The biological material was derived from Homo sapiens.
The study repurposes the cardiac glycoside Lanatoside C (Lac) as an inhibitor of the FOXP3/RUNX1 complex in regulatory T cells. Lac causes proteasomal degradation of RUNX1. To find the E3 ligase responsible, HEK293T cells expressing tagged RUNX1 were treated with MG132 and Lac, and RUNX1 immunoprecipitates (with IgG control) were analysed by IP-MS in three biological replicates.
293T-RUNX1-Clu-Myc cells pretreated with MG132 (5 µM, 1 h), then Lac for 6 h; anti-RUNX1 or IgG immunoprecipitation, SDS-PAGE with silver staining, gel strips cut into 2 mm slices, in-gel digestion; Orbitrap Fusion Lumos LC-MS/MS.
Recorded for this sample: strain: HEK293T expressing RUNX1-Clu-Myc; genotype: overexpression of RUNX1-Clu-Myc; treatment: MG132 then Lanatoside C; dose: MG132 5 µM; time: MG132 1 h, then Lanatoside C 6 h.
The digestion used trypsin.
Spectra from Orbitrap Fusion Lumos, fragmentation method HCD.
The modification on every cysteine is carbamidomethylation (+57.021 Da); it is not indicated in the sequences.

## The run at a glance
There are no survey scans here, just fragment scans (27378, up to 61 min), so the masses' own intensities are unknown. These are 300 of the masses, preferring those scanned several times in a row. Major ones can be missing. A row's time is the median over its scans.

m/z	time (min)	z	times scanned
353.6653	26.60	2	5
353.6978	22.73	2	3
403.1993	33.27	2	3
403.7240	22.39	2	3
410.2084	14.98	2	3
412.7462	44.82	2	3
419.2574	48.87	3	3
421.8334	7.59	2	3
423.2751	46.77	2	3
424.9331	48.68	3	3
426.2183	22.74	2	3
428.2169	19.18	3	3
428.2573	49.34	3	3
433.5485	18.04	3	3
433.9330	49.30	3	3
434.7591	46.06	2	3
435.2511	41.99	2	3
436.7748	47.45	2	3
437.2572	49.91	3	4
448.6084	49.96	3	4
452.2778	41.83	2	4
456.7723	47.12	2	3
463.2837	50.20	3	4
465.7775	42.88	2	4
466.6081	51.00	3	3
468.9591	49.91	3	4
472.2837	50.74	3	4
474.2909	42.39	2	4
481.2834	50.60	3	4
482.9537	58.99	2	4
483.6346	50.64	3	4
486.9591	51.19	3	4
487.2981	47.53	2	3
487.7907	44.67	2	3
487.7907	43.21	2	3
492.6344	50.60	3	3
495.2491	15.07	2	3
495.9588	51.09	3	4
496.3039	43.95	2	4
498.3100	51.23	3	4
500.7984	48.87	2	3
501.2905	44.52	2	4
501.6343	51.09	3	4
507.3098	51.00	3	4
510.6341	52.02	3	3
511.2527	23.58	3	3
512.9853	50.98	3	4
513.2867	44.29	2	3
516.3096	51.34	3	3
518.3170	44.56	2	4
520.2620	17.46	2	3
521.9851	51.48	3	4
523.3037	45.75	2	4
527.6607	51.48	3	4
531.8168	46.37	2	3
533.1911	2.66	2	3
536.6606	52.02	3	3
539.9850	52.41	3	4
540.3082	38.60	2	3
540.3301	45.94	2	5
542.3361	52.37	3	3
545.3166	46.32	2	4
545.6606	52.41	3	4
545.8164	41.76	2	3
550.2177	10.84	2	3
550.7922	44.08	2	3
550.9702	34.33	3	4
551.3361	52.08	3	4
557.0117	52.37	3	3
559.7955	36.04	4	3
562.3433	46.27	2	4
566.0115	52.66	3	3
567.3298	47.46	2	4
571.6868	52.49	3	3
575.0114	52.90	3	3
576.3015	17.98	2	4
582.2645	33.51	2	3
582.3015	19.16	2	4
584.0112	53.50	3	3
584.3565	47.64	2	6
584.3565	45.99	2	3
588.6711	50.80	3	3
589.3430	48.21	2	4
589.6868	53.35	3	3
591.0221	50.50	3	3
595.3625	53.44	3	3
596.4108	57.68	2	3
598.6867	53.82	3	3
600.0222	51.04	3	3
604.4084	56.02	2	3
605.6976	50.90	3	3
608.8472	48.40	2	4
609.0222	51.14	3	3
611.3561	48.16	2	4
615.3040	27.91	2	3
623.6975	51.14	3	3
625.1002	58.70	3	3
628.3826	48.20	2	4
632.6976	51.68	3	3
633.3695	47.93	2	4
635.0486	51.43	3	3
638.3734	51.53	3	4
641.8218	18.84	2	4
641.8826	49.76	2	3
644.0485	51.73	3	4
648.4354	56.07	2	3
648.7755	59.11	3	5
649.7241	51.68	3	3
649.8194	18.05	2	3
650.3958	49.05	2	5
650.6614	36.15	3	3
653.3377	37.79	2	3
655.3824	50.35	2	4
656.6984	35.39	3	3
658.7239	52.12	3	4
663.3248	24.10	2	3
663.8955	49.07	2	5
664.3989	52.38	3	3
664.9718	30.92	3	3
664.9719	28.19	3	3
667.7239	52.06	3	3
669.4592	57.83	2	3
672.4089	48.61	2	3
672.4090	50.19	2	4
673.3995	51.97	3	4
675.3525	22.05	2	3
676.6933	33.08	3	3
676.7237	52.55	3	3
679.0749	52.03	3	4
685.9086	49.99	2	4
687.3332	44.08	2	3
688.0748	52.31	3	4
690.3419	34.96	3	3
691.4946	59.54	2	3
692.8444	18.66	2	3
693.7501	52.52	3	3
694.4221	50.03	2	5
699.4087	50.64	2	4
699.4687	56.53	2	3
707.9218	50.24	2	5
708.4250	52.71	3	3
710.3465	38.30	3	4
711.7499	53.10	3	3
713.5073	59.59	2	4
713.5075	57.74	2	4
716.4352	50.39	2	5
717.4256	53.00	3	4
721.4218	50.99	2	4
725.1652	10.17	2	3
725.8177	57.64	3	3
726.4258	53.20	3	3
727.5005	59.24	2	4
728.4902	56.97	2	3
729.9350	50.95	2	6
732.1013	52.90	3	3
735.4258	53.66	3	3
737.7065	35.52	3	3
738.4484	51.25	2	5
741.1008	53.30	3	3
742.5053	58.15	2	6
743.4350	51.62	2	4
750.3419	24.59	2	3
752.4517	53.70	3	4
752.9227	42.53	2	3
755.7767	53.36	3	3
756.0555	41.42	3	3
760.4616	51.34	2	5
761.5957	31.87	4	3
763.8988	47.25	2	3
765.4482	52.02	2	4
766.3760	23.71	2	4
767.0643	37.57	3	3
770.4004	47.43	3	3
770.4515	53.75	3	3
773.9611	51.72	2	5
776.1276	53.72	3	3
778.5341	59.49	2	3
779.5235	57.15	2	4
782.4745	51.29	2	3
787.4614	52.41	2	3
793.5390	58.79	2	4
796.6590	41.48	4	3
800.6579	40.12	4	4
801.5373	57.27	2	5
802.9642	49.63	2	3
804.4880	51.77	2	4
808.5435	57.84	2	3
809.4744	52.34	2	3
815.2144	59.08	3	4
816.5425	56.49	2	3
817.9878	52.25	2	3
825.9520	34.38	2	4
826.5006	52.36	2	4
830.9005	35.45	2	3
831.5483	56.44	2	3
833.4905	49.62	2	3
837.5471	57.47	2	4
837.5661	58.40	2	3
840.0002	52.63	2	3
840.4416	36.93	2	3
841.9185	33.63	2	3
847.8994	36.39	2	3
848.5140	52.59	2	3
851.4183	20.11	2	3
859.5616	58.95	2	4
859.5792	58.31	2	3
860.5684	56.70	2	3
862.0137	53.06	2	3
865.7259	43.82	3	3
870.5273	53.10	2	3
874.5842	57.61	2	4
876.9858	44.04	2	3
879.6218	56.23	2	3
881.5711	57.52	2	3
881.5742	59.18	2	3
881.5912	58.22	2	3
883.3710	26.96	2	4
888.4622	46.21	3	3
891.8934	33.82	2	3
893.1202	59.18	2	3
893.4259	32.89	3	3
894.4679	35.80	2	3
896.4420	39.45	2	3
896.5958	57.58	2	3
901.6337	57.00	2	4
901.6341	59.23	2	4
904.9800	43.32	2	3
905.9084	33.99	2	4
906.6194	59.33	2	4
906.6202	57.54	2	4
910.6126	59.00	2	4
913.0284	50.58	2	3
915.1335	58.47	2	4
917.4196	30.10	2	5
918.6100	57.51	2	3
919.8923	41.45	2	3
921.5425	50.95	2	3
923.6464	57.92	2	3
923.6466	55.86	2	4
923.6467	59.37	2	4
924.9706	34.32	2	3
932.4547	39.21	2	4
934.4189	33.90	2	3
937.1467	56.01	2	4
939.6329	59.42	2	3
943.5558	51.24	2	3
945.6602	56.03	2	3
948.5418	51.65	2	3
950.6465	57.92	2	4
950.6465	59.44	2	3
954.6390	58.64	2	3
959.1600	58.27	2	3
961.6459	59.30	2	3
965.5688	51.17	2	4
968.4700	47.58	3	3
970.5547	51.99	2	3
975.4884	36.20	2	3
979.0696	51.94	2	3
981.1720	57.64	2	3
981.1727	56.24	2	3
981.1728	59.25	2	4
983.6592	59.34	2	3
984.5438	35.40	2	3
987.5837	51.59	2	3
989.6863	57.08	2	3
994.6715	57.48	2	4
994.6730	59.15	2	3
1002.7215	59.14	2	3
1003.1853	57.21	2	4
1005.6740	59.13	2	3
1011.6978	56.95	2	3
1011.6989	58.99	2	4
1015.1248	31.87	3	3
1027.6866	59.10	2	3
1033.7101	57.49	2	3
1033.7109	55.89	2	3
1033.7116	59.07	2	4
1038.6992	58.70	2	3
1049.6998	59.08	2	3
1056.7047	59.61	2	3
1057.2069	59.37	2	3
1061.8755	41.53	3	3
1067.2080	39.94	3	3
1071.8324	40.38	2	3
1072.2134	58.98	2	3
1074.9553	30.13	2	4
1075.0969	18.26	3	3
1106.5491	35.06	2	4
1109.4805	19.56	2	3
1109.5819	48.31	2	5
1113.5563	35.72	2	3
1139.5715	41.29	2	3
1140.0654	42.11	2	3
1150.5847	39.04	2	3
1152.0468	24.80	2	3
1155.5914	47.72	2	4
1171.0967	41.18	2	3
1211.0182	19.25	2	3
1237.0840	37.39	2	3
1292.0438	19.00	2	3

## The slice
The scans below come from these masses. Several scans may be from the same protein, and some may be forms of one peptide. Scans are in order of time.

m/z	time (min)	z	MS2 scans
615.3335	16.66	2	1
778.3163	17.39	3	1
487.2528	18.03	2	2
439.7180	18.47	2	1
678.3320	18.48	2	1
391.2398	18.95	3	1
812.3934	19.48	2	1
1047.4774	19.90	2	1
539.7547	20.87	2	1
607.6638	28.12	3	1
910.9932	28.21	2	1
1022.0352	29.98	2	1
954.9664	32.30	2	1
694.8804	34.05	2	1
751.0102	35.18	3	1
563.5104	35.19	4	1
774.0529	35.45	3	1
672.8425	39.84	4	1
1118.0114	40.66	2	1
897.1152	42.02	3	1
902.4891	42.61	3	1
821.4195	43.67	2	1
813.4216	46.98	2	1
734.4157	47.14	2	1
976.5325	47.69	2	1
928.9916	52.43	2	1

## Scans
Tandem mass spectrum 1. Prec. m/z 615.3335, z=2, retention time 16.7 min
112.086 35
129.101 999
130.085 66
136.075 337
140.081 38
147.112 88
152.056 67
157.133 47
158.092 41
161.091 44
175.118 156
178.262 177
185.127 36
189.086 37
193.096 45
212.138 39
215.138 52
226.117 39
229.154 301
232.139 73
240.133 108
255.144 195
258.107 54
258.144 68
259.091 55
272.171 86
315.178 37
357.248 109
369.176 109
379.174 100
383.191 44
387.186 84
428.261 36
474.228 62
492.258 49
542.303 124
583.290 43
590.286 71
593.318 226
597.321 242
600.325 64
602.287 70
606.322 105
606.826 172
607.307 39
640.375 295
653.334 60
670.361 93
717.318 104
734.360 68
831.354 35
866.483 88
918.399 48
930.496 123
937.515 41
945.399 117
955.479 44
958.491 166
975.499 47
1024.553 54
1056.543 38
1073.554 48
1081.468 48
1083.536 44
Candidate peptides:
- TSSASRPASLPR - 0.90
From: Cytospin-A (SPECC1L, Q69YQ0)
Peak annotations: y1 at 175.118, y2 at 272.171, y6 at 640.375, b2 at 189.086, b6 at 590.286, b10 at 958.491, y1-NH3 at 158.092, y2-NH3 at 255.144, y8-NH3 at 866.483, y9-NH3 at 937.515, y10-NH3 at 1024.553, b3-H2O at 258.107, a2 at 161.091, a10 at 930.496, precursor-H2O++ at 606.322, int(ASR) at 315.178, immonium R-NH3 at 112.086

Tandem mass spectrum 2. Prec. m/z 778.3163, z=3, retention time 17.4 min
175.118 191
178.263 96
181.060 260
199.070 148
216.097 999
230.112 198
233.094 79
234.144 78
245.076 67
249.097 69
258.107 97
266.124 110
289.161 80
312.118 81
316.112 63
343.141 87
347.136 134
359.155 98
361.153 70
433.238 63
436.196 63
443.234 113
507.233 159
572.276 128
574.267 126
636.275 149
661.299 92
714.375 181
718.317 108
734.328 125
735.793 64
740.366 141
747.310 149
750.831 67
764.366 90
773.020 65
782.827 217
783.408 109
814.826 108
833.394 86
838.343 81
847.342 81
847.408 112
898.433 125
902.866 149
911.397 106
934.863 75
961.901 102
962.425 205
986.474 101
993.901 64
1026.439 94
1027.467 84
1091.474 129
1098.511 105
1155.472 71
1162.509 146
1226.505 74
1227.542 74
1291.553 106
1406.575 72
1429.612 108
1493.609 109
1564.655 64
Candidate peptides:
- SQMTQEASDEAEDM[Oxidation]KEAM[Oxidation]NR - 0.99
From: Ankycorbin (RAI14, Q9P0K7)
Peak annotations: y1 at 175.118, y2 at 289.161, y3 at 436.196, y4 at 507.233, y5 at 636.275, y6 at 764.366, y7 at 911.397, y8 at 1026.439, y9 at 1155.472, y10 at 1226.505, y12++ at 735.793, y14++ at 814.826, y17++ at 993.901, b2 at 216.097, b3 at 347.136, y4-CH4SO at 443.234, y5-CH4SO at 572.276, y7-CH4SO at 847.408, y9-CH4SO at 1091.474, y10-CH4SO at 1162.509, y11-CH4SO at 1291.553, y12-CH4SO at 1406.575, y13-CH4SO at 1493.609, y14-CH4SO at 1564.655, y14-CH4SO++ at 782.827, y16-NH3++ at 934.863, y17-CH4SO++ at 961.901, b2-NH3 at 199.070, int(DEA) at 316.112, int(QMT-H2O) at 343.141, int(TQE) at 359.155, int(QMT) at 361.153

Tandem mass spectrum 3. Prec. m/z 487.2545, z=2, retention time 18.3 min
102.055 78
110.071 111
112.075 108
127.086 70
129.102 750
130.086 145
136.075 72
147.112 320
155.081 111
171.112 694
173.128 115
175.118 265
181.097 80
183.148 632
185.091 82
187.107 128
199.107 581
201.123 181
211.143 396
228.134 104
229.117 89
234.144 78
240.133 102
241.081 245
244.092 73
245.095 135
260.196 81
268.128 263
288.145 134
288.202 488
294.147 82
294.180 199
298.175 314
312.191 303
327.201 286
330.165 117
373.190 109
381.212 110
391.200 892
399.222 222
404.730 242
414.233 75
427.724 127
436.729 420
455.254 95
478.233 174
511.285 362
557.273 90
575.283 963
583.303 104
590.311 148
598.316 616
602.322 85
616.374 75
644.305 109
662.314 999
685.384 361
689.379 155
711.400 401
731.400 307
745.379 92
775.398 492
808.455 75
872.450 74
Candidate peptides:
- TPLSPSPM[Oxidation]K - 0.99
From: Cytospin-A (SPECC1L, Q69YQ0)
Peak annotations: y1 at 147.112, y2 at 294.147, y3 at 391.200, y4 at 478.233, y5 at 575.283, y5++ at 288.145, y6 at 662.314, y7 at 775.398, y8 at 872.450, y8++ at 436.729, b2 at 199.107, b3 at 312.191, b4 at 399.222, b6 at 583.303, y1-H2O at 129.102, y1-NH3 at 130.086, y3-CH4SO at 327.201, y3-H2O at 373.190, y4-CH4SO at 414.233, y5-CH4SO at 511.285, y5-H2O at 557.273, y6-CH4SO at 598.316, y6-H2O at 644.305, y7-CH4SO at 711.400, y8-CH4SO at 808.455, y8-CH4SO++ at 404.730, y8-H2O++ at 427.724, b2-H2O at 181.097, b3-H2O at 294.180, b4-H2O at 381.212, a2 at 171.112, precursor-CH4SO++ at 455.254, int(LS-CO) at 173.128, int(PL-CO) at 183.148, int(SP) at 185.091, int(LS) at 201.123, int(PL) at 211.143, int(PM[Oxidation]) at 245.095, int(PLS) at 298.175

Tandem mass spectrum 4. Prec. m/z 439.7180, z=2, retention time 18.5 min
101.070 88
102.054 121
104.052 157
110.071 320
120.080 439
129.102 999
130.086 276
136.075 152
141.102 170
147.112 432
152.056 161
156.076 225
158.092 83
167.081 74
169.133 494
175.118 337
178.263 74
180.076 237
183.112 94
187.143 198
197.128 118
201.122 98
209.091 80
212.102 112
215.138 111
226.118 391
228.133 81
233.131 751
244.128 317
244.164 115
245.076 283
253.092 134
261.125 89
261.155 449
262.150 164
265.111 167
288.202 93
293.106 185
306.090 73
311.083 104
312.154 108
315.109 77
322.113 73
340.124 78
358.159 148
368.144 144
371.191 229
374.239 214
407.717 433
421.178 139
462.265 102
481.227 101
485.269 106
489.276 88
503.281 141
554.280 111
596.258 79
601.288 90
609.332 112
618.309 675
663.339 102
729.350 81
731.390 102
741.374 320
Candidate peptides:
- M[Oxidation]IDELNK - 0.99
From: Ankycorbin (RAI14, Q9P0K7) (or a close relative)
Peak annotations: y1 at 147.112, y2 at 261.155, y3 at 374.239, y4 at 503.281, y5 at 618.309, y6 at 731.390, b2 at 261.125, y1-H2O at 129.102, y1-NH3 at 130.086, y2-NH3 at 244.128, y4-H2O at 485.269, b2-CH4SO at 197.128, b3-CH4SO at 312.154, b5-CH4SO at 554.280, a2 at 233.131, precursor-CH4SO++ at 407.717, int(IDE) at 358.159, immonium E at 102.054, immonium M at 104.052

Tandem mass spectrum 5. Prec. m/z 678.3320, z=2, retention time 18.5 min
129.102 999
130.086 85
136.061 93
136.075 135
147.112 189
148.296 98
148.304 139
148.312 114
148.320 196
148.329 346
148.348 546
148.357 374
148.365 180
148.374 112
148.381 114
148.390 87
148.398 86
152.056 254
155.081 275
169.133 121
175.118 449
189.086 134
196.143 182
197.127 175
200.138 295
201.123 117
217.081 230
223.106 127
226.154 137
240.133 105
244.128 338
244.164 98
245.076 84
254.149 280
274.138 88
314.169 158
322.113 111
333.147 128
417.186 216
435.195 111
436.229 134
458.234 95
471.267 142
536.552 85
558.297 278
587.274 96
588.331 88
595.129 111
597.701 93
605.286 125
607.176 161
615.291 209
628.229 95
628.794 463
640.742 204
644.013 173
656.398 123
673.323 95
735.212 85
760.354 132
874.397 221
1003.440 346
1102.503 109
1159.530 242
Candidate peptides:
- VPGVENSDSPAQR - 0.99
From: Protein phosphatase 1 regulatory subunit 12C (PPP1R12C, Q9BZL4)
Peak annotations: y1 at 175.118, y4 at 471.267, y5 at 558.297, y6 at 673.323, y7 at 760.354, y8 at 874.397, y9 at 1003.440, y10 at 1102.503, y11 at 1159.530, y12++ at 628.794, b2 at 197.127, b3 at 254.149, a2 at 169.133, a3 at 226.154

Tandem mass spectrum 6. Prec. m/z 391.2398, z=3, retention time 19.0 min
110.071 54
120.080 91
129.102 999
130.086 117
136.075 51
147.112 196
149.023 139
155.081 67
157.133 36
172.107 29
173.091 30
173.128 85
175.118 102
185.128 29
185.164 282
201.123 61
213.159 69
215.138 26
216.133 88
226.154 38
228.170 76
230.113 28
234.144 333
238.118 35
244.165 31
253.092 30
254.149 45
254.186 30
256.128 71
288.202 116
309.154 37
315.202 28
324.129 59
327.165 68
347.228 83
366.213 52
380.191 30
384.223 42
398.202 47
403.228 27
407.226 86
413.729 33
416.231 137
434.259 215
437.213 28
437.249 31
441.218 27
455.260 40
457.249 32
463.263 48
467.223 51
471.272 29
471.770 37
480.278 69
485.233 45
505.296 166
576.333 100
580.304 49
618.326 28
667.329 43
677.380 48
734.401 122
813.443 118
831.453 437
Candidate peptides:
- LVKPGTAASLSK - 0.99
From: Cytospin-A (SPECC1L, Q69YQ0)
Peak annotations: y1 at 147.112, y2 at 234.144, y3 at 347.228, y4 at 434.259, y5 at 505.296, y6 at 576.333, y7 at 677.380, y8 at 734.401, y9 at 831.453, y9++ at 416.231, y10++ at 480.278, b2 at 213.159, y1-H2O at 129.102, y1-NH3 at 130.086, y2-H2O at 216.133, y9-H2O at 813.443, y9-H2O++ at 407.226, y10-H2O++ at 471.272, a2 at 185.164, int(PG) at 155.081, int(TA) at 173.091, int(SL-CO) at 173.128, int(SL) at 201.123, int(KP) at 226.154, int(VK) at 228.170, int(GTA) at 230.113, int(PGT-H2O) at 238.118, int(PGT) at 256.128, int(PGTA) at 327.165, int(KPGT) at 384.223, int(PGTAA) at 398.202, int(PGTAAS) at 485.233

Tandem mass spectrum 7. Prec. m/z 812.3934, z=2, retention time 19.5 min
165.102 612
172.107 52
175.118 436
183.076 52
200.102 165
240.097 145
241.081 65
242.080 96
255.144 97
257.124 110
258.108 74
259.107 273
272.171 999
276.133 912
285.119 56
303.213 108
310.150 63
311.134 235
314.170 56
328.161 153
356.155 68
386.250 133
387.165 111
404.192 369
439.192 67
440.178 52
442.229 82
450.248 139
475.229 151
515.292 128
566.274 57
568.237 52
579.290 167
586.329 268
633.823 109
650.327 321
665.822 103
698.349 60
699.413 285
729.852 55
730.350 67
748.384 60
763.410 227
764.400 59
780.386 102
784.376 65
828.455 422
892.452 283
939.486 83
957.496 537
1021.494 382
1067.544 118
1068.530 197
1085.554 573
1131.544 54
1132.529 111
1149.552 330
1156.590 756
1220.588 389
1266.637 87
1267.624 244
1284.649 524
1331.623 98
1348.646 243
Candidate peptides:
- FQQAQEELAEM[Oxidation]KR - 0.99
From: Ankycorbin (RAI14, Q9P0K7)
Peak annotations: y1 at 175.118, y2 at 303.213, y3 at 450.248, y4 at 579.290, y5 at 650.327, y6 at 763.410, y7 at 892.452, y8 at 1021.494, y9 at 1149.552, y10 at 1220.588, y11 at 1348.646, b2 at 276.133, b3 at 404.192, b4 at 475.229, y3-CH4SO at 386.250, y4-CH4SO at 515.292, y5-CH4SO at 586.329, y6-CH4SO at 699.413, y7-CH4SO at 828.455, y8-CH4SO at 957.496, y9-CH4SO at 1085.554, y9-H2O at 1131.544, y9-NH3 at 1132.529, y9-H2O++ at 566.274, y10-CH4SO at 1156.590, y11-CH4SO at 1284.649, y11-NH3 at 1331.623, y11-H2O++ at 665.822, y12-H2O++ at 729.852, y12-NH3++ at 730.350, b2-NH3 at 259.107, b3-NH3 at 387.165, precursor-CH4SO++ at 780.386, int(ELA) at 314.170, int(QQA) at 328.161

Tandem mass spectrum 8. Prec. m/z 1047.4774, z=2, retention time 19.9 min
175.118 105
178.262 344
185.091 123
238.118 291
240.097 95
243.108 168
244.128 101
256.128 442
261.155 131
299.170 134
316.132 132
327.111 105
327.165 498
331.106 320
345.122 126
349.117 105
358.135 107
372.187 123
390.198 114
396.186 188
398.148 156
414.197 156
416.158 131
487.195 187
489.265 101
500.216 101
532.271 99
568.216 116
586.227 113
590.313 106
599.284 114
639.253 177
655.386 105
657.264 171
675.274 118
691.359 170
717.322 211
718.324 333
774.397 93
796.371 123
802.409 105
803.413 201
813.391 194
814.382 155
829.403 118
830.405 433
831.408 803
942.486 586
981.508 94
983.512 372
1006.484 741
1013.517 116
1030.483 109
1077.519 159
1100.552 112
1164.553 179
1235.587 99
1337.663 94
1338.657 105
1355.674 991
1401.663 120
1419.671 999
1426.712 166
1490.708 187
Candidate peptides:
- STCPSAAPSASAPAM[Oxidation]TTVENK - 0.99
From: Cytospin-A (SPECC1L, Q69YQ0)
Peak annotations: y2 at 261.155, y3 at 390.198, y4 at 489.265, y5 at 590.313, y6 at 691.359, y9 at 1006.484, y10 at 1077.519, y11 at 1164.553, y12 at 1235.587, y14 at 1419.671, y15 at 1490.708, b3 at 349.117, b7 at 675.274, y2-NH3 at 244.128, y3-H2O at 372.187, y7-CH4SO at 774.397, y9-CH4SO at 942.486, y10-CH4SO at 1013.517, y11-CH4SO at 1100.552, y14-CH4SO at 1355.674, y14-H2O at 1401.663, y15-CH4SO at 1426.712, b3-H2O at 331.106, b6-H2O at 586.227, b7-H2O at 657.264, int(PSA-H2O) at 238.118, int(PSA) at 256.128, int(PAM[Oxidation]) at 316.132, int(CPS-H2O) at 327.111, int(PSAA) at 327.165, int(CPS) at 345.122, int(PSASA) at 414.197, int(CPSA) at 416.158

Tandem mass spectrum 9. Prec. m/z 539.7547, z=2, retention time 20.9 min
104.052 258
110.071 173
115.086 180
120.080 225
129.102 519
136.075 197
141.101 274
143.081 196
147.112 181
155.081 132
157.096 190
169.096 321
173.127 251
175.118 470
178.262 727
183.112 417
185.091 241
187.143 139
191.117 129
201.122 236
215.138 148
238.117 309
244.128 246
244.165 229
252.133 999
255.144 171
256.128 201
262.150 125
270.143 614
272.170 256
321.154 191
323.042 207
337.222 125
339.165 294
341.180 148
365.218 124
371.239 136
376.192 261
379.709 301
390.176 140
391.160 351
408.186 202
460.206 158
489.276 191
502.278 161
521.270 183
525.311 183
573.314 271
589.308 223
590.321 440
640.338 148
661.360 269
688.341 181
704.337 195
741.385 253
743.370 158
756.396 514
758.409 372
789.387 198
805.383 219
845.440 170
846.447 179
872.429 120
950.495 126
Candidate peptides:
- AAM[Oxidation]TDAMVPR - 0.90
- AAMTDAM[Oxidation]VPR - 0.05
Too few site-determining ions to place the modification firmly.
From: Ankycorbin (RAI14, Q9P0K7)
Peak annotations under the best match: y1 at 175.118, y2 at 272.170, y3 at 371.239, y4 at 502.278, y5 at 573.314, y6 at 688.341, y7 at 789.387, b2 at 143.081, b4 at 391.160, y2-NH3 at 255.144, y8-CH4SO at 872.429, y8-NH3++ at 460.206, a2 at 115.086, immonium M at 104.052

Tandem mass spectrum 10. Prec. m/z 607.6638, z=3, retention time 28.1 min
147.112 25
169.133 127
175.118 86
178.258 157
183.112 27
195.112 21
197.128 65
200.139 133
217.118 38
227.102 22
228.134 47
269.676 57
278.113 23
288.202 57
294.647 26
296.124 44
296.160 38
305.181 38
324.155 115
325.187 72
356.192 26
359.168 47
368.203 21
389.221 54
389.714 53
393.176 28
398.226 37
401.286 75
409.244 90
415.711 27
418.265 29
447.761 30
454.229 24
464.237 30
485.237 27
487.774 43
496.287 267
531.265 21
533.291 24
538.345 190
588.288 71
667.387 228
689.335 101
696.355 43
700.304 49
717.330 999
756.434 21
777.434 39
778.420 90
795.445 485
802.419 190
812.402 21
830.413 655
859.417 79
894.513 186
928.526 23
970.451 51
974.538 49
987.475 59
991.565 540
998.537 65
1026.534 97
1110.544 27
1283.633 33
Candidate peptides:
- RPNYGEIPVQEHLLR - 0.99
From: Cytospin-A (SPECC1L, Q69YQ0)
Peak annotations: y1 at 175.118, y2 at 288.202, y3 at 401.286, y4 at 538.345, y4++ at 269.676, y5 at 667.387, y6 at 795.445, y6++ at 398.226, y7 at 894.513, y7++ at 447.761, y8 at 991.565, y8++ at 496.287, b3 at 368.203, b4 at 531.265, b5 at 588.288, b5++ at 294.647, b6 at 717.330, b6++ at 359.168, b7 at 830.413, b7++ at 415.711, b8++ at 464.237, b9 at 1026.534, b11 at 1283.633, y6-H2O at 777.434, y6-NH3 at 778.420, y6-H2O++ at 389.221, y6-NH3++ at 389.714, y8-NH3 at 974.538, y8-NH3++ at 487.774, b6-NH3 at 700.304, b7-H2O at 812.402, a6 at 689.335, a7 at 802.419, a9 at 998.537, int(PV-CO) at 169.133, int(PV) at 197.128, int(VQ-CO) at 200.139, int(VQ) at 228.134, int(NY) at 278.113, int(PVQ) at 325.187, int(PVQE) at 454.229

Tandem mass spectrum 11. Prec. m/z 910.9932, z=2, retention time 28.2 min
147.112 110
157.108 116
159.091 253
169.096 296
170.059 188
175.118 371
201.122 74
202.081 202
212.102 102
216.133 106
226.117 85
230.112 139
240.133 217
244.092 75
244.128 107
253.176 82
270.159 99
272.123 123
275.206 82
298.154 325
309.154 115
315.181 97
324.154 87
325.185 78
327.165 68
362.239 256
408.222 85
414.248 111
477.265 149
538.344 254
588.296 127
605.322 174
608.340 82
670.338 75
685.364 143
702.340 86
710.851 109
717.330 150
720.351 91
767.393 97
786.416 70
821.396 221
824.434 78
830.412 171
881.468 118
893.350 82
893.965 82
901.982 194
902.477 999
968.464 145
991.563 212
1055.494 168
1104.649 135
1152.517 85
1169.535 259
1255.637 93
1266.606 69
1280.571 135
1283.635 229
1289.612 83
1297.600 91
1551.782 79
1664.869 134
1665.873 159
Same neutral mass as scan 10, in a different charge state and at about the same time. Recurring here: scan 10's b6, b7, b11, y1, y4 and y8.
Candidate peptides:
- RPNYGEIPVQEHLLR - 0.99
From: Cytospin-A (SPECC1L, Q69YQ0)
Peak annotations: y1 at 175.118, y4 at 538.344, y8 at 991.563, y9 at 1104.649, y14 at 1664.869, b6 at 717.330, b7 at 830.412, b11 at 1283.635, b12++ at 710.851, b13++ at 767.393, y1-H2O at 157.108, y10-H2O++ at 608.340, b11-NH3 at 1266.606, b12-NH3++ at 702.340, a11 at 1255.637, precursor-H2O++ at 901.982, precursor-NH3++ at 902.477, int(PVQ) at 325.185, y14 isotope at 1665.873

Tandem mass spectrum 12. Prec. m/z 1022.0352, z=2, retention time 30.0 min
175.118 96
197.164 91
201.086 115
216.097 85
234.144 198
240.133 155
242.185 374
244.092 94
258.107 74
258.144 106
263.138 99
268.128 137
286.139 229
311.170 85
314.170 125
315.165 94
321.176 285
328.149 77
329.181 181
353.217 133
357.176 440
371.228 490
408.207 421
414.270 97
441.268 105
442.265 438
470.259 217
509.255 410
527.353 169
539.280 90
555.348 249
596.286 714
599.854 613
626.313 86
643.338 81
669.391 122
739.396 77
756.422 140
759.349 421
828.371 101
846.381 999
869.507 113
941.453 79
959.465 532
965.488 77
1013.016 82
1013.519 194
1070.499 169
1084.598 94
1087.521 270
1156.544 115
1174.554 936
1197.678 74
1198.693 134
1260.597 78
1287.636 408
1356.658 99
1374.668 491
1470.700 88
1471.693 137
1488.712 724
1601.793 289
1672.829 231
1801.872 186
Candidate peptides:
- LKEALNSLSQLSYSTSSSK - 0.99
From: Ankycorbin (RAI14, Q9P0K7)
Peak annotations: y2 at 234.144, y3 at 321.176, y4 at 408.207, y5 at 509.255, y6 at 596.286, y7 at 759.349, y8 at 846.381, y9 at 959.465, y10 at 1087.521, y11 at 1174.554, y12 at 1287.636, y13 at 1374.668, y14 at 1488.712, y15 at 1601.793, y16 at 1672.829, y17 at 1801.872, y18++ at 965.488, b2 at 242.185, b3 at 371.228, b4 at 442.265, b5 at 555.348, b6 at 669.391, b7 at 756.422, b8 at 869.507, b10 at 1084.598, b11 at 1197.678, y8-H2O at 828.371, y9-H2O at 941.453, y10-NH3 at 1070.499, y11-H2O at 1156.544, y13-H2O at 1356.658, y14-H2O at 1470.700, y14-NH3 at 1471.693, b3-H2O at 353.217, b7-NH3 at 739.396, b9-NH3++ at 470.259, a4 at 414.270, a5 at 527.353, precursor-H2O++ at 1013.016, precursor-NH3++ at 1013.519, int(EA) at 201.086, int(SQ) at 216.097, int(KE-H2O) at 240.133, int(KE) at 258.144, int(KEA-H2O) at 311.170, int(EAL) at 314.170, int(LNS) at 315.165, int(KEA) at 329.181

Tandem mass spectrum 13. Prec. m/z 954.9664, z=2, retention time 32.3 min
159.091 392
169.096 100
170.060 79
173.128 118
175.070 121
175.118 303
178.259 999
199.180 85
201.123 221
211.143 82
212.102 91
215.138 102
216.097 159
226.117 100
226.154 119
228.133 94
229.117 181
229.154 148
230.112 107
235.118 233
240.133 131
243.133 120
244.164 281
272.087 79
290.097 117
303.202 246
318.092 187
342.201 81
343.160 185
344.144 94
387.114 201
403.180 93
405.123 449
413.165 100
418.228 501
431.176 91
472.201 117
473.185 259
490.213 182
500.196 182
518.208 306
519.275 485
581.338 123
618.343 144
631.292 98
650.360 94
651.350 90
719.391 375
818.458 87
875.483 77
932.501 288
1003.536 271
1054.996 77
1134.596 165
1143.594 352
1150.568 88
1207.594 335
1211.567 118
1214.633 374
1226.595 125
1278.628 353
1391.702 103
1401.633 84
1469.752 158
Candidate peptides:
- SSDDLLAGM[Oxidation]AGGVTVTN[Deamidated]GVK - 0.99
From: Cytospin-A (SPECC1L, Q69YQ0)
Peak annotations: y3 at 303.202, y4 at 418.228, y5 at 519.275, y6 at 618.343, y7 at 719.391, y8 at 818.458, y9 at 875.483, y10 at 932.501, y11 at 1003.536, y12 at 1150.568, y13 at 1207.594, y14 at 1278.628, y15 at 1391.702, b2 at 175.070, b3 at 290.097, b4 at 405.123, b5 at 518.208, b6 at 631.292, y2-NH3 at 229.154, y13-CH4SO at 1143.594, y14-CH4SO at 1214.633, b3-H2O at 272.087, b4-H2O at 387.114, b5-H2O at 500.196, a5 at 490.213, int(VT-CO) at 173.128, int(VT) at 201.123, int(DL) at 229.117, int(SDD) at 318.092, int(DLL) at 342.201, int(DDL) at 344.144, int(SDDL) at 431.176

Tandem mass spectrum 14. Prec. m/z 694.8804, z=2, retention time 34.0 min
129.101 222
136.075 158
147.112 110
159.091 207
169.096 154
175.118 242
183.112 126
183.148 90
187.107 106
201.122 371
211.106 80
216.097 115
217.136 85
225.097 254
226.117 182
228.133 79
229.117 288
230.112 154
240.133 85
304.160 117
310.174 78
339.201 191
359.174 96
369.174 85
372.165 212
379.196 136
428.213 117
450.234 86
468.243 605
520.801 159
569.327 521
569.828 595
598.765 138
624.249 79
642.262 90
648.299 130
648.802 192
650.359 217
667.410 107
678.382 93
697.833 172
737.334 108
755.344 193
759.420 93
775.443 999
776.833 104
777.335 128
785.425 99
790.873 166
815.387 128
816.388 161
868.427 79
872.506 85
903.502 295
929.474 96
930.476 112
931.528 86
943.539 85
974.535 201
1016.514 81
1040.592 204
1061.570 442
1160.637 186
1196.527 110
Candidate peptides:
- EVVSAQPATFLAR - 0.99
From: Progranulin (GRN, P28799)
Peak annotations: y1 at 175.118, y7 at 775.443, y8 at 903.502, y9 at 974.535, y10 at 1061.570, y11 at 1160.637, b2 at 229.117, b2-H2O at 211.106, b3-H2O at 310.174, b5-H2O at 468.243, a2 at 201.122

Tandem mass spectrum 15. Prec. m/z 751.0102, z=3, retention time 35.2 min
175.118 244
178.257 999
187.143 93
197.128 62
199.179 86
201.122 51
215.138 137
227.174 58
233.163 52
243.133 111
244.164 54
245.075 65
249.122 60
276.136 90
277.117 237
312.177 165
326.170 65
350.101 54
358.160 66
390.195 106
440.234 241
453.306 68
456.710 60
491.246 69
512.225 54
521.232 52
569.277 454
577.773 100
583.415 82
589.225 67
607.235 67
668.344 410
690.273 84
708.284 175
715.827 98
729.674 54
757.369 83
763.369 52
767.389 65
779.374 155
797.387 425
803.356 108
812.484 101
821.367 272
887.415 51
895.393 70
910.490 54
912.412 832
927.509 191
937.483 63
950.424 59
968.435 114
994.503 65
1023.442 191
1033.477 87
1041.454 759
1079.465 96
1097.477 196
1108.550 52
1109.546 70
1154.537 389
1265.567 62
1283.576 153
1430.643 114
Candidate peptides:
- SDM[Oxidation]KETIFELEDEVEQHR - 0.99
From: Cytospin-A (SPECC1L, Q69YQ0)
Peak annotations: y1 at 175.118, y2 at 312.177, y3 at 440.234, y4 at 569.277, y5 at 668.344, y6 at 797.387, y7 at 912.412, y7++ at 456.710, y8 at 1041.454, y8++ at 521.232, y9 at 1154.537, y9++ at 577.773, y10 at 1283.576, y11 at 1430.643, y11++ at 715.827, y14++ at 887.415, b3 at 350.101, b5 at 607.235, b6 at 708.284, b7 at 821.367, b8 at 968.435, b9 at 1097.477, y4-H2O++ at 276.136, y6-H2O at 779.374, y6-H2O++ at 390.195, y7-NH3 at 895.393, y8-H2O at 1023.442, y8-H2O++ at 512.225, y10-H2O at 1265.567, y12-H2O++ at 763.369, b5-H2O at 589.225, b6-H2O at 690.273, b7-CH4SO at 757.369, b7-H2O at 803.356, b8-H2O at 950.424, b9-CH4SO at 1033.477, b9-H2O at 1079.465, precursor-CH4SO+++ at 729.674, int(TI-CO) at 187.143, int(TI-H2O) at 197.128, int(TI) at 215.138, int(EL) at 243.133, int(ED) at 245.075, int(FE-CO) at 249.122, int(FE) at 277.117, int(LED) at 358.160, int(ETIF) at 491.246

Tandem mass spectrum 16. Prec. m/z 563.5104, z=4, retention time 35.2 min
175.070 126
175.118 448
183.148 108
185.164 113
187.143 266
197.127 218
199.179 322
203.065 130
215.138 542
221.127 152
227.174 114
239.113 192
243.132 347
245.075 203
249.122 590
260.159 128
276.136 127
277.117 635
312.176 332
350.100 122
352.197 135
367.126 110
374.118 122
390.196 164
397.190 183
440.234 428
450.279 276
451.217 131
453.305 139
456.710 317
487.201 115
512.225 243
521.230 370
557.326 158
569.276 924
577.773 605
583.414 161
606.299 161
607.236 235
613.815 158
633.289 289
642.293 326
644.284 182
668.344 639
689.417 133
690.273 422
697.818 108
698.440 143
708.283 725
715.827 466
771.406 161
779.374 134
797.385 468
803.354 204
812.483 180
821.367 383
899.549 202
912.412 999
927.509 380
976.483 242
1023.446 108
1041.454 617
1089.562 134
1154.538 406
Same neutral mass as scan 15, in a different charge state and at about the same time. The peaks in common include that scan's y6, y7, y7++, y8, y8++, y9, y9++ and y11++.
Candidate peptides:
- SDM[Oxidation]KETIFELEDEVEQHR - 0.99
From: Cytospin-A (SPECC1L, Q69YQ0)
Peak annotations: y1 at 175.118, y2 at 312.176, y3 at 440.234, y4 at 569.276, y5 at 668.344, y6 at 797.385, y7 at 912.412, y7++ at 456.710, y8 at 1041.454, y8++ at 521.230, y9 at 1154.538, y9++ at 577.773, y10++ at 642.293, y11++ at 715.827, b2 at 203.065, b3 at 350.100, b5 at 607.236, b6 at 708.283, b7 at 821.367, y4-H2O++ at 276.136, y6-H2O at 779.374, y6-H2O++ at 390.196, y8-H2O at 1023.446, y8-H2O++ at 512.225, y10-H2O++ at 633.289, b6-CH4SO at 644.284, b6-H2O at 690.273, b7-H2O at 803.354, a2 at 175.070, int(TI-CO) at 187.143, int(TI-H2O) at 197.127, int(TI) at 215.138, int(EL) at 243.132, int(ED) at 245.075, int(FE-CO) at 249.122, int(FE) at 277.117, int(EDE) at 374.118, int(ELED) at 487.201

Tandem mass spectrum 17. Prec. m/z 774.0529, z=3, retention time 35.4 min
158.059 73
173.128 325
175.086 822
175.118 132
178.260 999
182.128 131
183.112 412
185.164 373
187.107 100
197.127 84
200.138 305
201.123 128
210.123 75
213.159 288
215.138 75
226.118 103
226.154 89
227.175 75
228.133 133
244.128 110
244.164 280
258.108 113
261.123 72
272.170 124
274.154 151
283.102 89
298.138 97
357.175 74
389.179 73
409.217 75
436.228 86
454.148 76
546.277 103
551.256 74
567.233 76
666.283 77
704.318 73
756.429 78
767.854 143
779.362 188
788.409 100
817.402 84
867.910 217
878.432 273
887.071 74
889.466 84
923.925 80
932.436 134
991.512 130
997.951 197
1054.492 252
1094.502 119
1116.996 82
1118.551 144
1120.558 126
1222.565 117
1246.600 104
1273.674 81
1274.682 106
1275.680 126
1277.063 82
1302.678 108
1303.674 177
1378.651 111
Candidate peptides:
- VILMESLCQQSDKLEHFSR - 0.99
From: Cytospin-A (SPECC1L, Q69YQ0)
Peak annotations: y1 at 175.118, y3 at 409.217, y4 at 546.277, y9 at 1118.551, y10 at 1246.600, y12++ at 767.854, y14++ at 867.910, y15++ at 932.436, y16++ at 997.951, y17++ at 1054.492, b2 at 213.159, y15-NH3++ at 923.925, a2 at 185.164

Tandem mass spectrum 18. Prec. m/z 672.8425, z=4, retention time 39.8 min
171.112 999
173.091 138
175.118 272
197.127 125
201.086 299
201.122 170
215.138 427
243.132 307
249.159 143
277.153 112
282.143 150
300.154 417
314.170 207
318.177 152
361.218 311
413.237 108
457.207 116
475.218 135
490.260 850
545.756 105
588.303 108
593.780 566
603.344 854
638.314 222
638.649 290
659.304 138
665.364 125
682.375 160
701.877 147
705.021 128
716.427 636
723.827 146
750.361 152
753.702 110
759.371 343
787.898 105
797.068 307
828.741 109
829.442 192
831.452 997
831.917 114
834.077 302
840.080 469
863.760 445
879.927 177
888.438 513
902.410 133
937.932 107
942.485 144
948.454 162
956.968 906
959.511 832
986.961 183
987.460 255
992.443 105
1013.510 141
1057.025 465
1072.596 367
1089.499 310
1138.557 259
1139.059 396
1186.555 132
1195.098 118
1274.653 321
Candidate peptides:
- VAELYSIHNSGDKSDIQDLLESVR - 0.99
From: Cytospin-A (SPECC1L, Q69YQ0)
Peak annotations: y1 at 175.118, y3 at 361.218, y4 at 490.260, y5 at 603.344, y6 at 716.427, y7 at 831.452, y8 at 959.511, y9 at 1072.596, y11 at 1274.653, y12++ at 701.877, y14++ at 787.898, y16++ at 888.438, y17++ at 956.968, y17+++ at 638.314, y18++ at 1013.510, y19++ at 1057.025, y19+++ at 705.021, y20++ at 1138.557, y20+++ at 759.371, y21++ at 1195.098, y21+++ at 797.068, y22+++ at 840.080, y23+++ at 863.760, b2 at 171.112, b3 at 300.154, b4 at 413.237, b18++ at 986.961, y8-NH3 at 942.485, y16-NH3++ at 879.927, y17-NH3++ at 948.454, b3-H2O at 282.143, int(AE-CO) at 173.091, int(AE) at 201.086, int(SI) at 201.122, int(EL-CO) at 215.138, int(EL) at 243.132, int(LY-CO) at 249.159, int(LY) at 277.153, int(AEL) at 314.170, y17+++ isotope at 638.649, b18++ isotope at 987.460, y20++ isotope at 1139.059

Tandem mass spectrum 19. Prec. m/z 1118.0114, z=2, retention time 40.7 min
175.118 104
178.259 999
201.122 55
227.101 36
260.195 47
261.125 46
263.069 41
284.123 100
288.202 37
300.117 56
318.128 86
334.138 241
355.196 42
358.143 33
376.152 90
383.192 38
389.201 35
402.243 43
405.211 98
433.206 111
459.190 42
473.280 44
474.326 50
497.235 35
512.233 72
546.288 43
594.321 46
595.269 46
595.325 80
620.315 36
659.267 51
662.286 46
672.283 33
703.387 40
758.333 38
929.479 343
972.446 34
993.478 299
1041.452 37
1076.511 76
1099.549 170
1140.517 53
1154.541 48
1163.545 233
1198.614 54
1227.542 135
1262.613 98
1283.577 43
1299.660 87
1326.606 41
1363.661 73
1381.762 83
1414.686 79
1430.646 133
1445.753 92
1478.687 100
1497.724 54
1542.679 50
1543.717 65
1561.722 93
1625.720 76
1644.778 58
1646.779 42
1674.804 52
Compared with scan 15, the neutral mass is about 16.00 Da lighter. Recurring here: scan 15's y1, y8, y9, y10 and y11.
Candidate peptides:
- SDMKETIFELEDEVEQHR - 0.90
From: Cytospin-A (SPECC1L, Q69YQ0)
Peak annotations: y1 at 175.118, y8 at 1041.452, y9 at 1154.541, y10 at 1283.577, y11 at 1430.646, y12 at 1543.717, y13 at 1644.778

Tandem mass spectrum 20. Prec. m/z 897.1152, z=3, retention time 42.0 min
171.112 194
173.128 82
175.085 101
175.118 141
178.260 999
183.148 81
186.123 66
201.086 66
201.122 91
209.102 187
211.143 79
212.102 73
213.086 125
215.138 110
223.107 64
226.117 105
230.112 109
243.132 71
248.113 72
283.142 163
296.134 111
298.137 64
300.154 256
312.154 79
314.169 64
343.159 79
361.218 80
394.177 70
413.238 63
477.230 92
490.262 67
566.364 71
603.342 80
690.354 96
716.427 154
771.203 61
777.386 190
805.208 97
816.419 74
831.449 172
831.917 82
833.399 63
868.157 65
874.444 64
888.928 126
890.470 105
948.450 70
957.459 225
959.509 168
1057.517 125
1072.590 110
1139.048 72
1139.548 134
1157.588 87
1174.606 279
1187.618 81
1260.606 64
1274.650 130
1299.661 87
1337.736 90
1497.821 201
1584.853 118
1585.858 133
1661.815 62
Relative to scan 18, the neutral mass is about 0.98 Da heavier. Shared peaks include scan 18's y3, y4, y5, y6, y7, y8, y9 and y11. Shifted by that mass, divided by the ion's charge: that scan's y16++ to 888.928, y17++ to 957.459, y19++ to 1057.517, y20++ to 1139.048.
Candidate peptides:
- VAELYSIHN[Deamidated]SGDKSDIQDLLESVR - 0.90
From: Cytospin-A (SPECC1L, Q69YQ0)
Peak annotations: y1 at 175.118, y3 at 361.218, y4 at 490.262, y5 at 603.342, y6 at 716.427, y7 at 831.449, y8 at 959.509, y9 at 1072.590, y10 at 1187.618, y11 at 1274.650, y15 at 1661.815, y16++ at 888.928, y17++ at 957.459, y19++ at 1057.517, y20++ at 1139.048, b2 at 171.112, b3 at 300.154, b4 at 413.238, y17-H2O++ at 948.450, int(AEL) at 314.169, int(AELY) at 477.230, y20++ isotope at 1139.548

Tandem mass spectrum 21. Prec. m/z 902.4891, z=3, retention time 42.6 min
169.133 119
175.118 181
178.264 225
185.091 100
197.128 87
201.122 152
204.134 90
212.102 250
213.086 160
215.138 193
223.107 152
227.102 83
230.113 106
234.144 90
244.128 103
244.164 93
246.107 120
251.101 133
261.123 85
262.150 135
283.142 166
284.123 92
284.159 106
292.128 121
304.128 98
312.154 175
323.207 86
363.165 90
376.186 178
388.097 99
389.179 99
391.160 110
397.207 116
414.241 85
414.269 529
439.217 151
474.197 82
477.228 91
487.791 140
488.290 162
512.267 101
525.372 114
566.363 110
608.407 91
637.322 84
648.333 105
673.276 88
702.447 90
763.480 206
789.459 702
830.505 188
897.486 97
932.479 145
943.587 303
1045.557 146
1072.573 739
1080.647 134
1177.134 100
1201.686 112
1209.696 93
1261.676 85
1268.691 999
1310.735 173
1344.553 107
Candidate peptides:
- [Gln->pyro-Glu]-QLVDAQKENSVSITEHLQVITTLR - 0.90
From: Ankycorbin (RAI14, Q9P0K7)
Peak annotations: y1 at 175.118, y6 at 702.447, y7 at 830.505, y8 at 943.587, y9 at 1080.647, y10 at 1209.696, y11 at 1310.735, b4 at 439.217, y16-NH3++ at 897.486, a2 at 197.128

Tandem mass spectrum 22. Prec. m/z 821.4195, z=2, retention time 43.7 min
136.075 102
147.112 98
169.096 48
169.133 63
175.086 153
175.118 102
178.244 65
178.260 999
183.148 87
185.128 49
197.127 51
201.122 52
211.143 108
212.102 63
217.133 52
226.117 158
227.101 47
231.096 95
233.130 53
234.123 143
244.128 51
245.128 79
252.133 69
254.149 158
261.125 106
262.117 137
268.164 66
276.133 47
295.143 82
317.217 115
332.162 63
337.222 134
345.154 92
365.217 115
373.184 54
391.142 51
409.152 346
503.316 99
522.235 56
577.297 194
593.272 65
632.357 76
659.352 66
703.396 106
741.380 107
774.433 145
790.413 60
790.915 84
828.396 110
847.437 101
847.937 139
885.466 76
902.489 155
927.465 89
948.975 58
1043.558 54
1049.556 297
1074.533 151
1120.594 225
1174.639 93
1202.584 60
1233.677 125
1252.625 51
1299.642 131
Candidate peptides:
- NFM[Oxidation]LAFQAAESVGIK - 0.99
From: Cytospin-A (SPECC1L, Q69YQ0)
Peak annotations: y1 at 147.112, y3 at 317.217, y5 at 503.316, y6 at 632.357, y7 at 703.396, y8 at 774.433, y9 at 902.489, y10 at 1049.556, y11 at 1120.594, y12 at 1233.677, b2 at 262.117, b3 at 409.152, b4 at 522.235, b5 at 593.272, y9-NH3 at 885.466, b3-CH4SO at 345.154, b3-H2O at 391.142, a2 at 234.123, int(SVG-H2O) at 226.117, int(SVG) at 244.128, int(M[Oxidation]LA) at 332.162

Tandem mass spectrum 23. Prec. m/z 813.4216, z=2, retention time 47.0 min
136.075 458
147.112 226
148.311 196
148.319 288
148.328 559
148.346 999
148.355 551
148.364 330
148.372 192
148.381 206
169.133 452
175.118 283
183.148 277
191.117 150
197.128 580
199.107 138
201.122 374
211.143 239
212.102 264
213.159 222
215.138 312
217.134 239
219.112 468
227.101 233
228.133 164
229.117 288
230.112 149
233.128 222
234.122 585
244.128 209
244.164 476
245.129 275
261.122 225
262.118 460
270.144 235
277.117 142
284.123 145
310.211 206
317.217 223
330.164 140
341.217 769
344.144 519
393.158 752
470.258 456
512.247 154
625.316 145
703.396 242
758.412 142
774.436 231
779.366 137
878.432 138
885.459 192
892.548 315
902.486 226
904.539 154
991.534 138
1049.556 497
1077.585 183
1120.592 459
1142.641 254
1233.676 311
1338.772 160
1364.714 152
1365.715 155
Relative to scan 22, this peptide measures about 16.00 Da lighter. The peaks in common include that scan's y1, y3, y7, y8, y9, y10, y11 and y12. Moved by the same mass: that scan's b3 to 393.158.
Candidate peptides:
- NFMLAFQAAESVGIK - 0.99
From: Cytospin-A (SPECC1L, Q69YQ0)
Peak annotations: y1 at 147.112, y3 at 317.217, y7 at 703.396, y8 at 774.436, y9 at 902.486, y10 at 1049.556, y11 at 1120.592, y12 at 1233.676, y13 at 1364.714, b2 at 262.118, b3 at 393.158, y9-NH3 at 885.459, a2 at 234.122, int(SVG) at 244.128, y13 isotope at 1365.715

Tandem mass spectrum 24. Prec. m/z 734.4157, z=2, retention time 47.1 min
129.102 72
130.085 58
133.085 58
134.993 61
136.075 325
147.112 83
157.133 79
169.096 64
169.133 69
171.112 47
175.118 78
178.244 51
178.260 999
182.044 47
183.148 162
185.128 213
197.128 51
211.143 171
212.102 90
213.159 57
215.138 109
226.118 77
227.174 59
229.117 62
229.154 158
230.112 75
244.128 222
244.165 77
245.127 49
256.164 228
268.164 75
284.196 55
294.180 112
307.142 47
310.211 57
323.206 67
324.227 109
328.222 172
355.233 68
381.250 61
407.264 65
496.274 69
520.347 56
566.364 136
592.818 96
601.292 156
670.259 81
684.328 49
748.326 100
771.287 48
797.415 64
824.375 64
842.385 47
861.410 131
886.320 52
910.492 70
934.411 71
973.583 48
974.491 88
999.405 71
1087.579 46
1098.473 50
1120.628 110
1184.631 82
Candidate peptides:
- LGLPLLLM[Oxidation]PEEAR - 0.90
From: tRNA-splicing endonuclease subunit Sen34 (TSEN34, Q9BSV6)
Peak annotations: y1 at 175.118, y5 at 601.292, y6 at 748.326, y7 at 861.410, y8 at 974.491, y9 at 1087.579, y10 at 1184.631, y10++ at 592.818, b2 at 171.112, b3 at 284.196, b4 at 381.250, y6-CH4SO at 684.328, y7-CH4SO at 797.415, y8-CH4SO at 910.492, y10-CH4SO at 1120.628

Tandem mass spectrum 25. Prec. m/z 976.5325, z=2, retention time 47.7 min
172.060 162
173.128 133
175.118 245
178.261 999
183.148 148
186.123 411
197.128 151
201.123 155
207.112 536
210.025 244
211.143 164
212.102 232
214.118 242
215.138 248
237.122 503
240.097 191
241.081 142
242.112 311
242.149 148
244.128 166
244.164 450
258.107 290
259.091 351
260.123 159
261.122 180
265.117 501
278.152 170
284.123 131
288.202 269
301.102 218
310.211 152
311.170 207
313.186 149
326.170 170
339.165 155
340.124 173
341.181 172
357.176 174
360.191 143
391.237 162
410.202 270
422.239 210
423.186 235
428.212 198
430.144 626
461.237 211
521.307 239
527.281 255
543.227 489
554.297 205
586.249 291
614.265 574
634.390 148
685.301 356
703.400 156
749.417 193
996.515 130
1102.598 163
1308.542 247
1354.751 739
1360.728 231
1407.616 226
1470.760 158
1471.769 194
Candidate peptides:
- TYLTITDTQLVNSLLEK - 0.45
- something else - 0.55
From: RRP12-like protein (RRP12, Q5JTH9), if the peptide is right
Peak annotations: y6 at 703.400, y12 at 1360.728, b2 at 265.117, b3-H2O at 360.191, b4-H2O at 461.237, a2 at 237.122

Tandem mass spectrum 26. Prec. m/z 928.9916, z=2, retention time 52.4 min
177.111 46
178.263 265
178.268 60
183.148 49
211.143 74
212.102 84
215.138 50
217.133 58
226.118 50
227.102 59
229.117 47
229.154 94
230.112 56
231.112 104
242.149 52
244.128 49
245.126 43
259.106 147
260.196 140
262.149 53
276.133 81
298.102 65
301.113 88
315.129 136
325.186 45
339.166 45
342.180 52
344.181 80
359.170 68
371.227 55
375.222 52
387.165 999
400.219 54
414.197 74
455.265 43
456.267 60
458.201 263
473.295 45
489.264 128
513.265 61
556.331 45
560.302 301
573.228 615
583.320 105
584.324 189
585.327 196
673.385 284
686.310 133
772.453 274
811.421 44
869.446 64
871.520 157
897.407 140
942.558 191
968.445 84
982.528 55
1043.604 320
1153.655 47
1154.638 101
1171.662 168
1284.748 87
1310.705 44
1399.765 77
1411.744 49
Candidate peptides:
- [Gln->pyro-Glu]-QFQADLQTAVVIANDIK - 0.99
From: Cytospin-A (SPECC1L, Q69YQ0)
Peak annotations: y2 at 260.196, y3 at 375.222, y4 at 489.264, y5 at 560.302, y6 at 673.385, y7 at 772.453, y8 at 871.520, y9 at 942.558, y10 at 1043.604, y11 at 1171.662, y12 at 1284.748, y13 at 1399.765, b2 at 259.106, b3 at 387.165, b4 at 458.201, b5 at 573.228, b6 at 686.310, y11-H2O at 1153.655, y11-NH3 at 1154.638, b8-H2O at 897.407, b9-H2O at 968.445, a2 at 231.112, a3 at 359.170, int(QT-H2O) at 212.102, int(DL) at 229.117, int(QT) at 230.112, int(LQ) at 242.149, int(FQ) at 276.133, int(AND) at 301.113, int(QAD) at 315.129, int(TAVV) at 371.227, int(QTAV) at 400.219, int(IAND) at 414.197

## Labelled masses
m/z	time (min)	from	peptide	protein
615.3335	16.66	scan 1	TSSASRPASLPR	SPECC1L
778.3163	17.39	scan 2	SQMTQEASDEAEDM[Oxidation]KEAM[Oxidation]NR	RAI14
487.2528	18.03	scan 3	TPLSPSPM[Oxidation]K	SPECC1L
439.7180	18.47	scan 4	M[Oxidation]IDELNK	RAI14 (or a close relative)
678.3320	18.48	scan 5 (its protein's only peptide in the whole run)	VPGVENSDSPAQR	PPP1R12C (rests on one peptide)
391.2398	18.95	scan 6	LVKPGTAASLSK	SPECC1L
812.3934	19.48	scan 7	FQQAQEELAEM[Oxidation]KR	RAI14
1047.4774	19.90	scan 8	STCPSAAPSASAPAM[Oxidation]TTVENK	SPECC1L
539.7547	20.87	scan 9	AAM[Oxidation]TDAMVPR (site uncertain)	RAI14
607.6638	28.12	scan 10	RPNYGEIPVQEHLLR	SPECC1L
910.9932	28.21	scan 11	RPNYGEIPVQEHLLR	SPECC1L
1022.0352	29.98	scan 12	LKEALNSLSQLSYSTSSSK	RAI14
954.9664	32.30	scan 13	SSDDLLAGM[Oxidation]AGGVTVTN[Deamidated]GVK	SPECC1L
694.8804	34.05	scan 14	EVVSAQPATFLAR	GRN
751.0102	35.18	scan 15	SDM[Oxidation]KETIFELEDEVEQHR	SPECC1L
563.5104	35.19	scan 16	SDM[Oxidation]KETIFELEDEVEQHR	SPECC1L
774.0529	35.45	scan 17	VILMESLCQQSDKLEHFSR	SPECC1L
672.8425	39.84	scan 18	VAELYSIHNSGDKSDIQDLLESVR	SPECC1L
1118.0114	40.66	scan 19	SDMKETIFELEDEVEQHR	SPECC1L
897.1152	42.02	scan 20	VAELYSIHN[Deamidated]SGDKSDIQDLLESVR	SPECC1L
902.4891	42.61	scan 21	[Gln->pyro-Glu]-QLVDAQKENSVSITEHLQVITTLR	RAI14
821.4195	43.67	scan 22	NFM[Oxidation]LAFQAAESVGIK	SPECC1L
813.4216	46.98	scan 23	NFMLAFQAAESVGIK	SPECC1L
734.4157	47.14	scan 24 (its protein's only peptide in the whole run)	LGLPLLLM[Oxidation]PEEAR	TSEN34 (rests on one peptide)
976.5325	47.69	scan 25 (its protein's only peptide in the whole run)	TYLTITDTQLVNSLLEK (only a guess)	RRP12, if the peptide is right (rests on one peptide)
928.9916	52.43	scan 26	[Gln->pyro-Glu]-QFQADLQTAVVIANDIK	SPECC1L

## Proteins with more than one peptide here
- Scans 1, 3, 6, 8, 10, 11, 13, 15, 16, 17, 18, 19, 20, 22, 23 and 26: 11 peptides of Cytospin-A (SPECC1L, Q69YQ0). These scans cover residues 40-51, 54-73, 77-97, 443-461, 590-613, 684-701, 748-764, 865-873, 905-931 and 1071-1085 of its 1117 residues.
- Scans 2, 4, 7, 9, 12 and 21: 6 peptides of Ankycorbin (RAI14, Q9P0K7). These scans cover residues 617-643, 718-741, 777-786, 856-868 and 894-912 of its 980 residues. 1 of the peptides could also come from a close relative.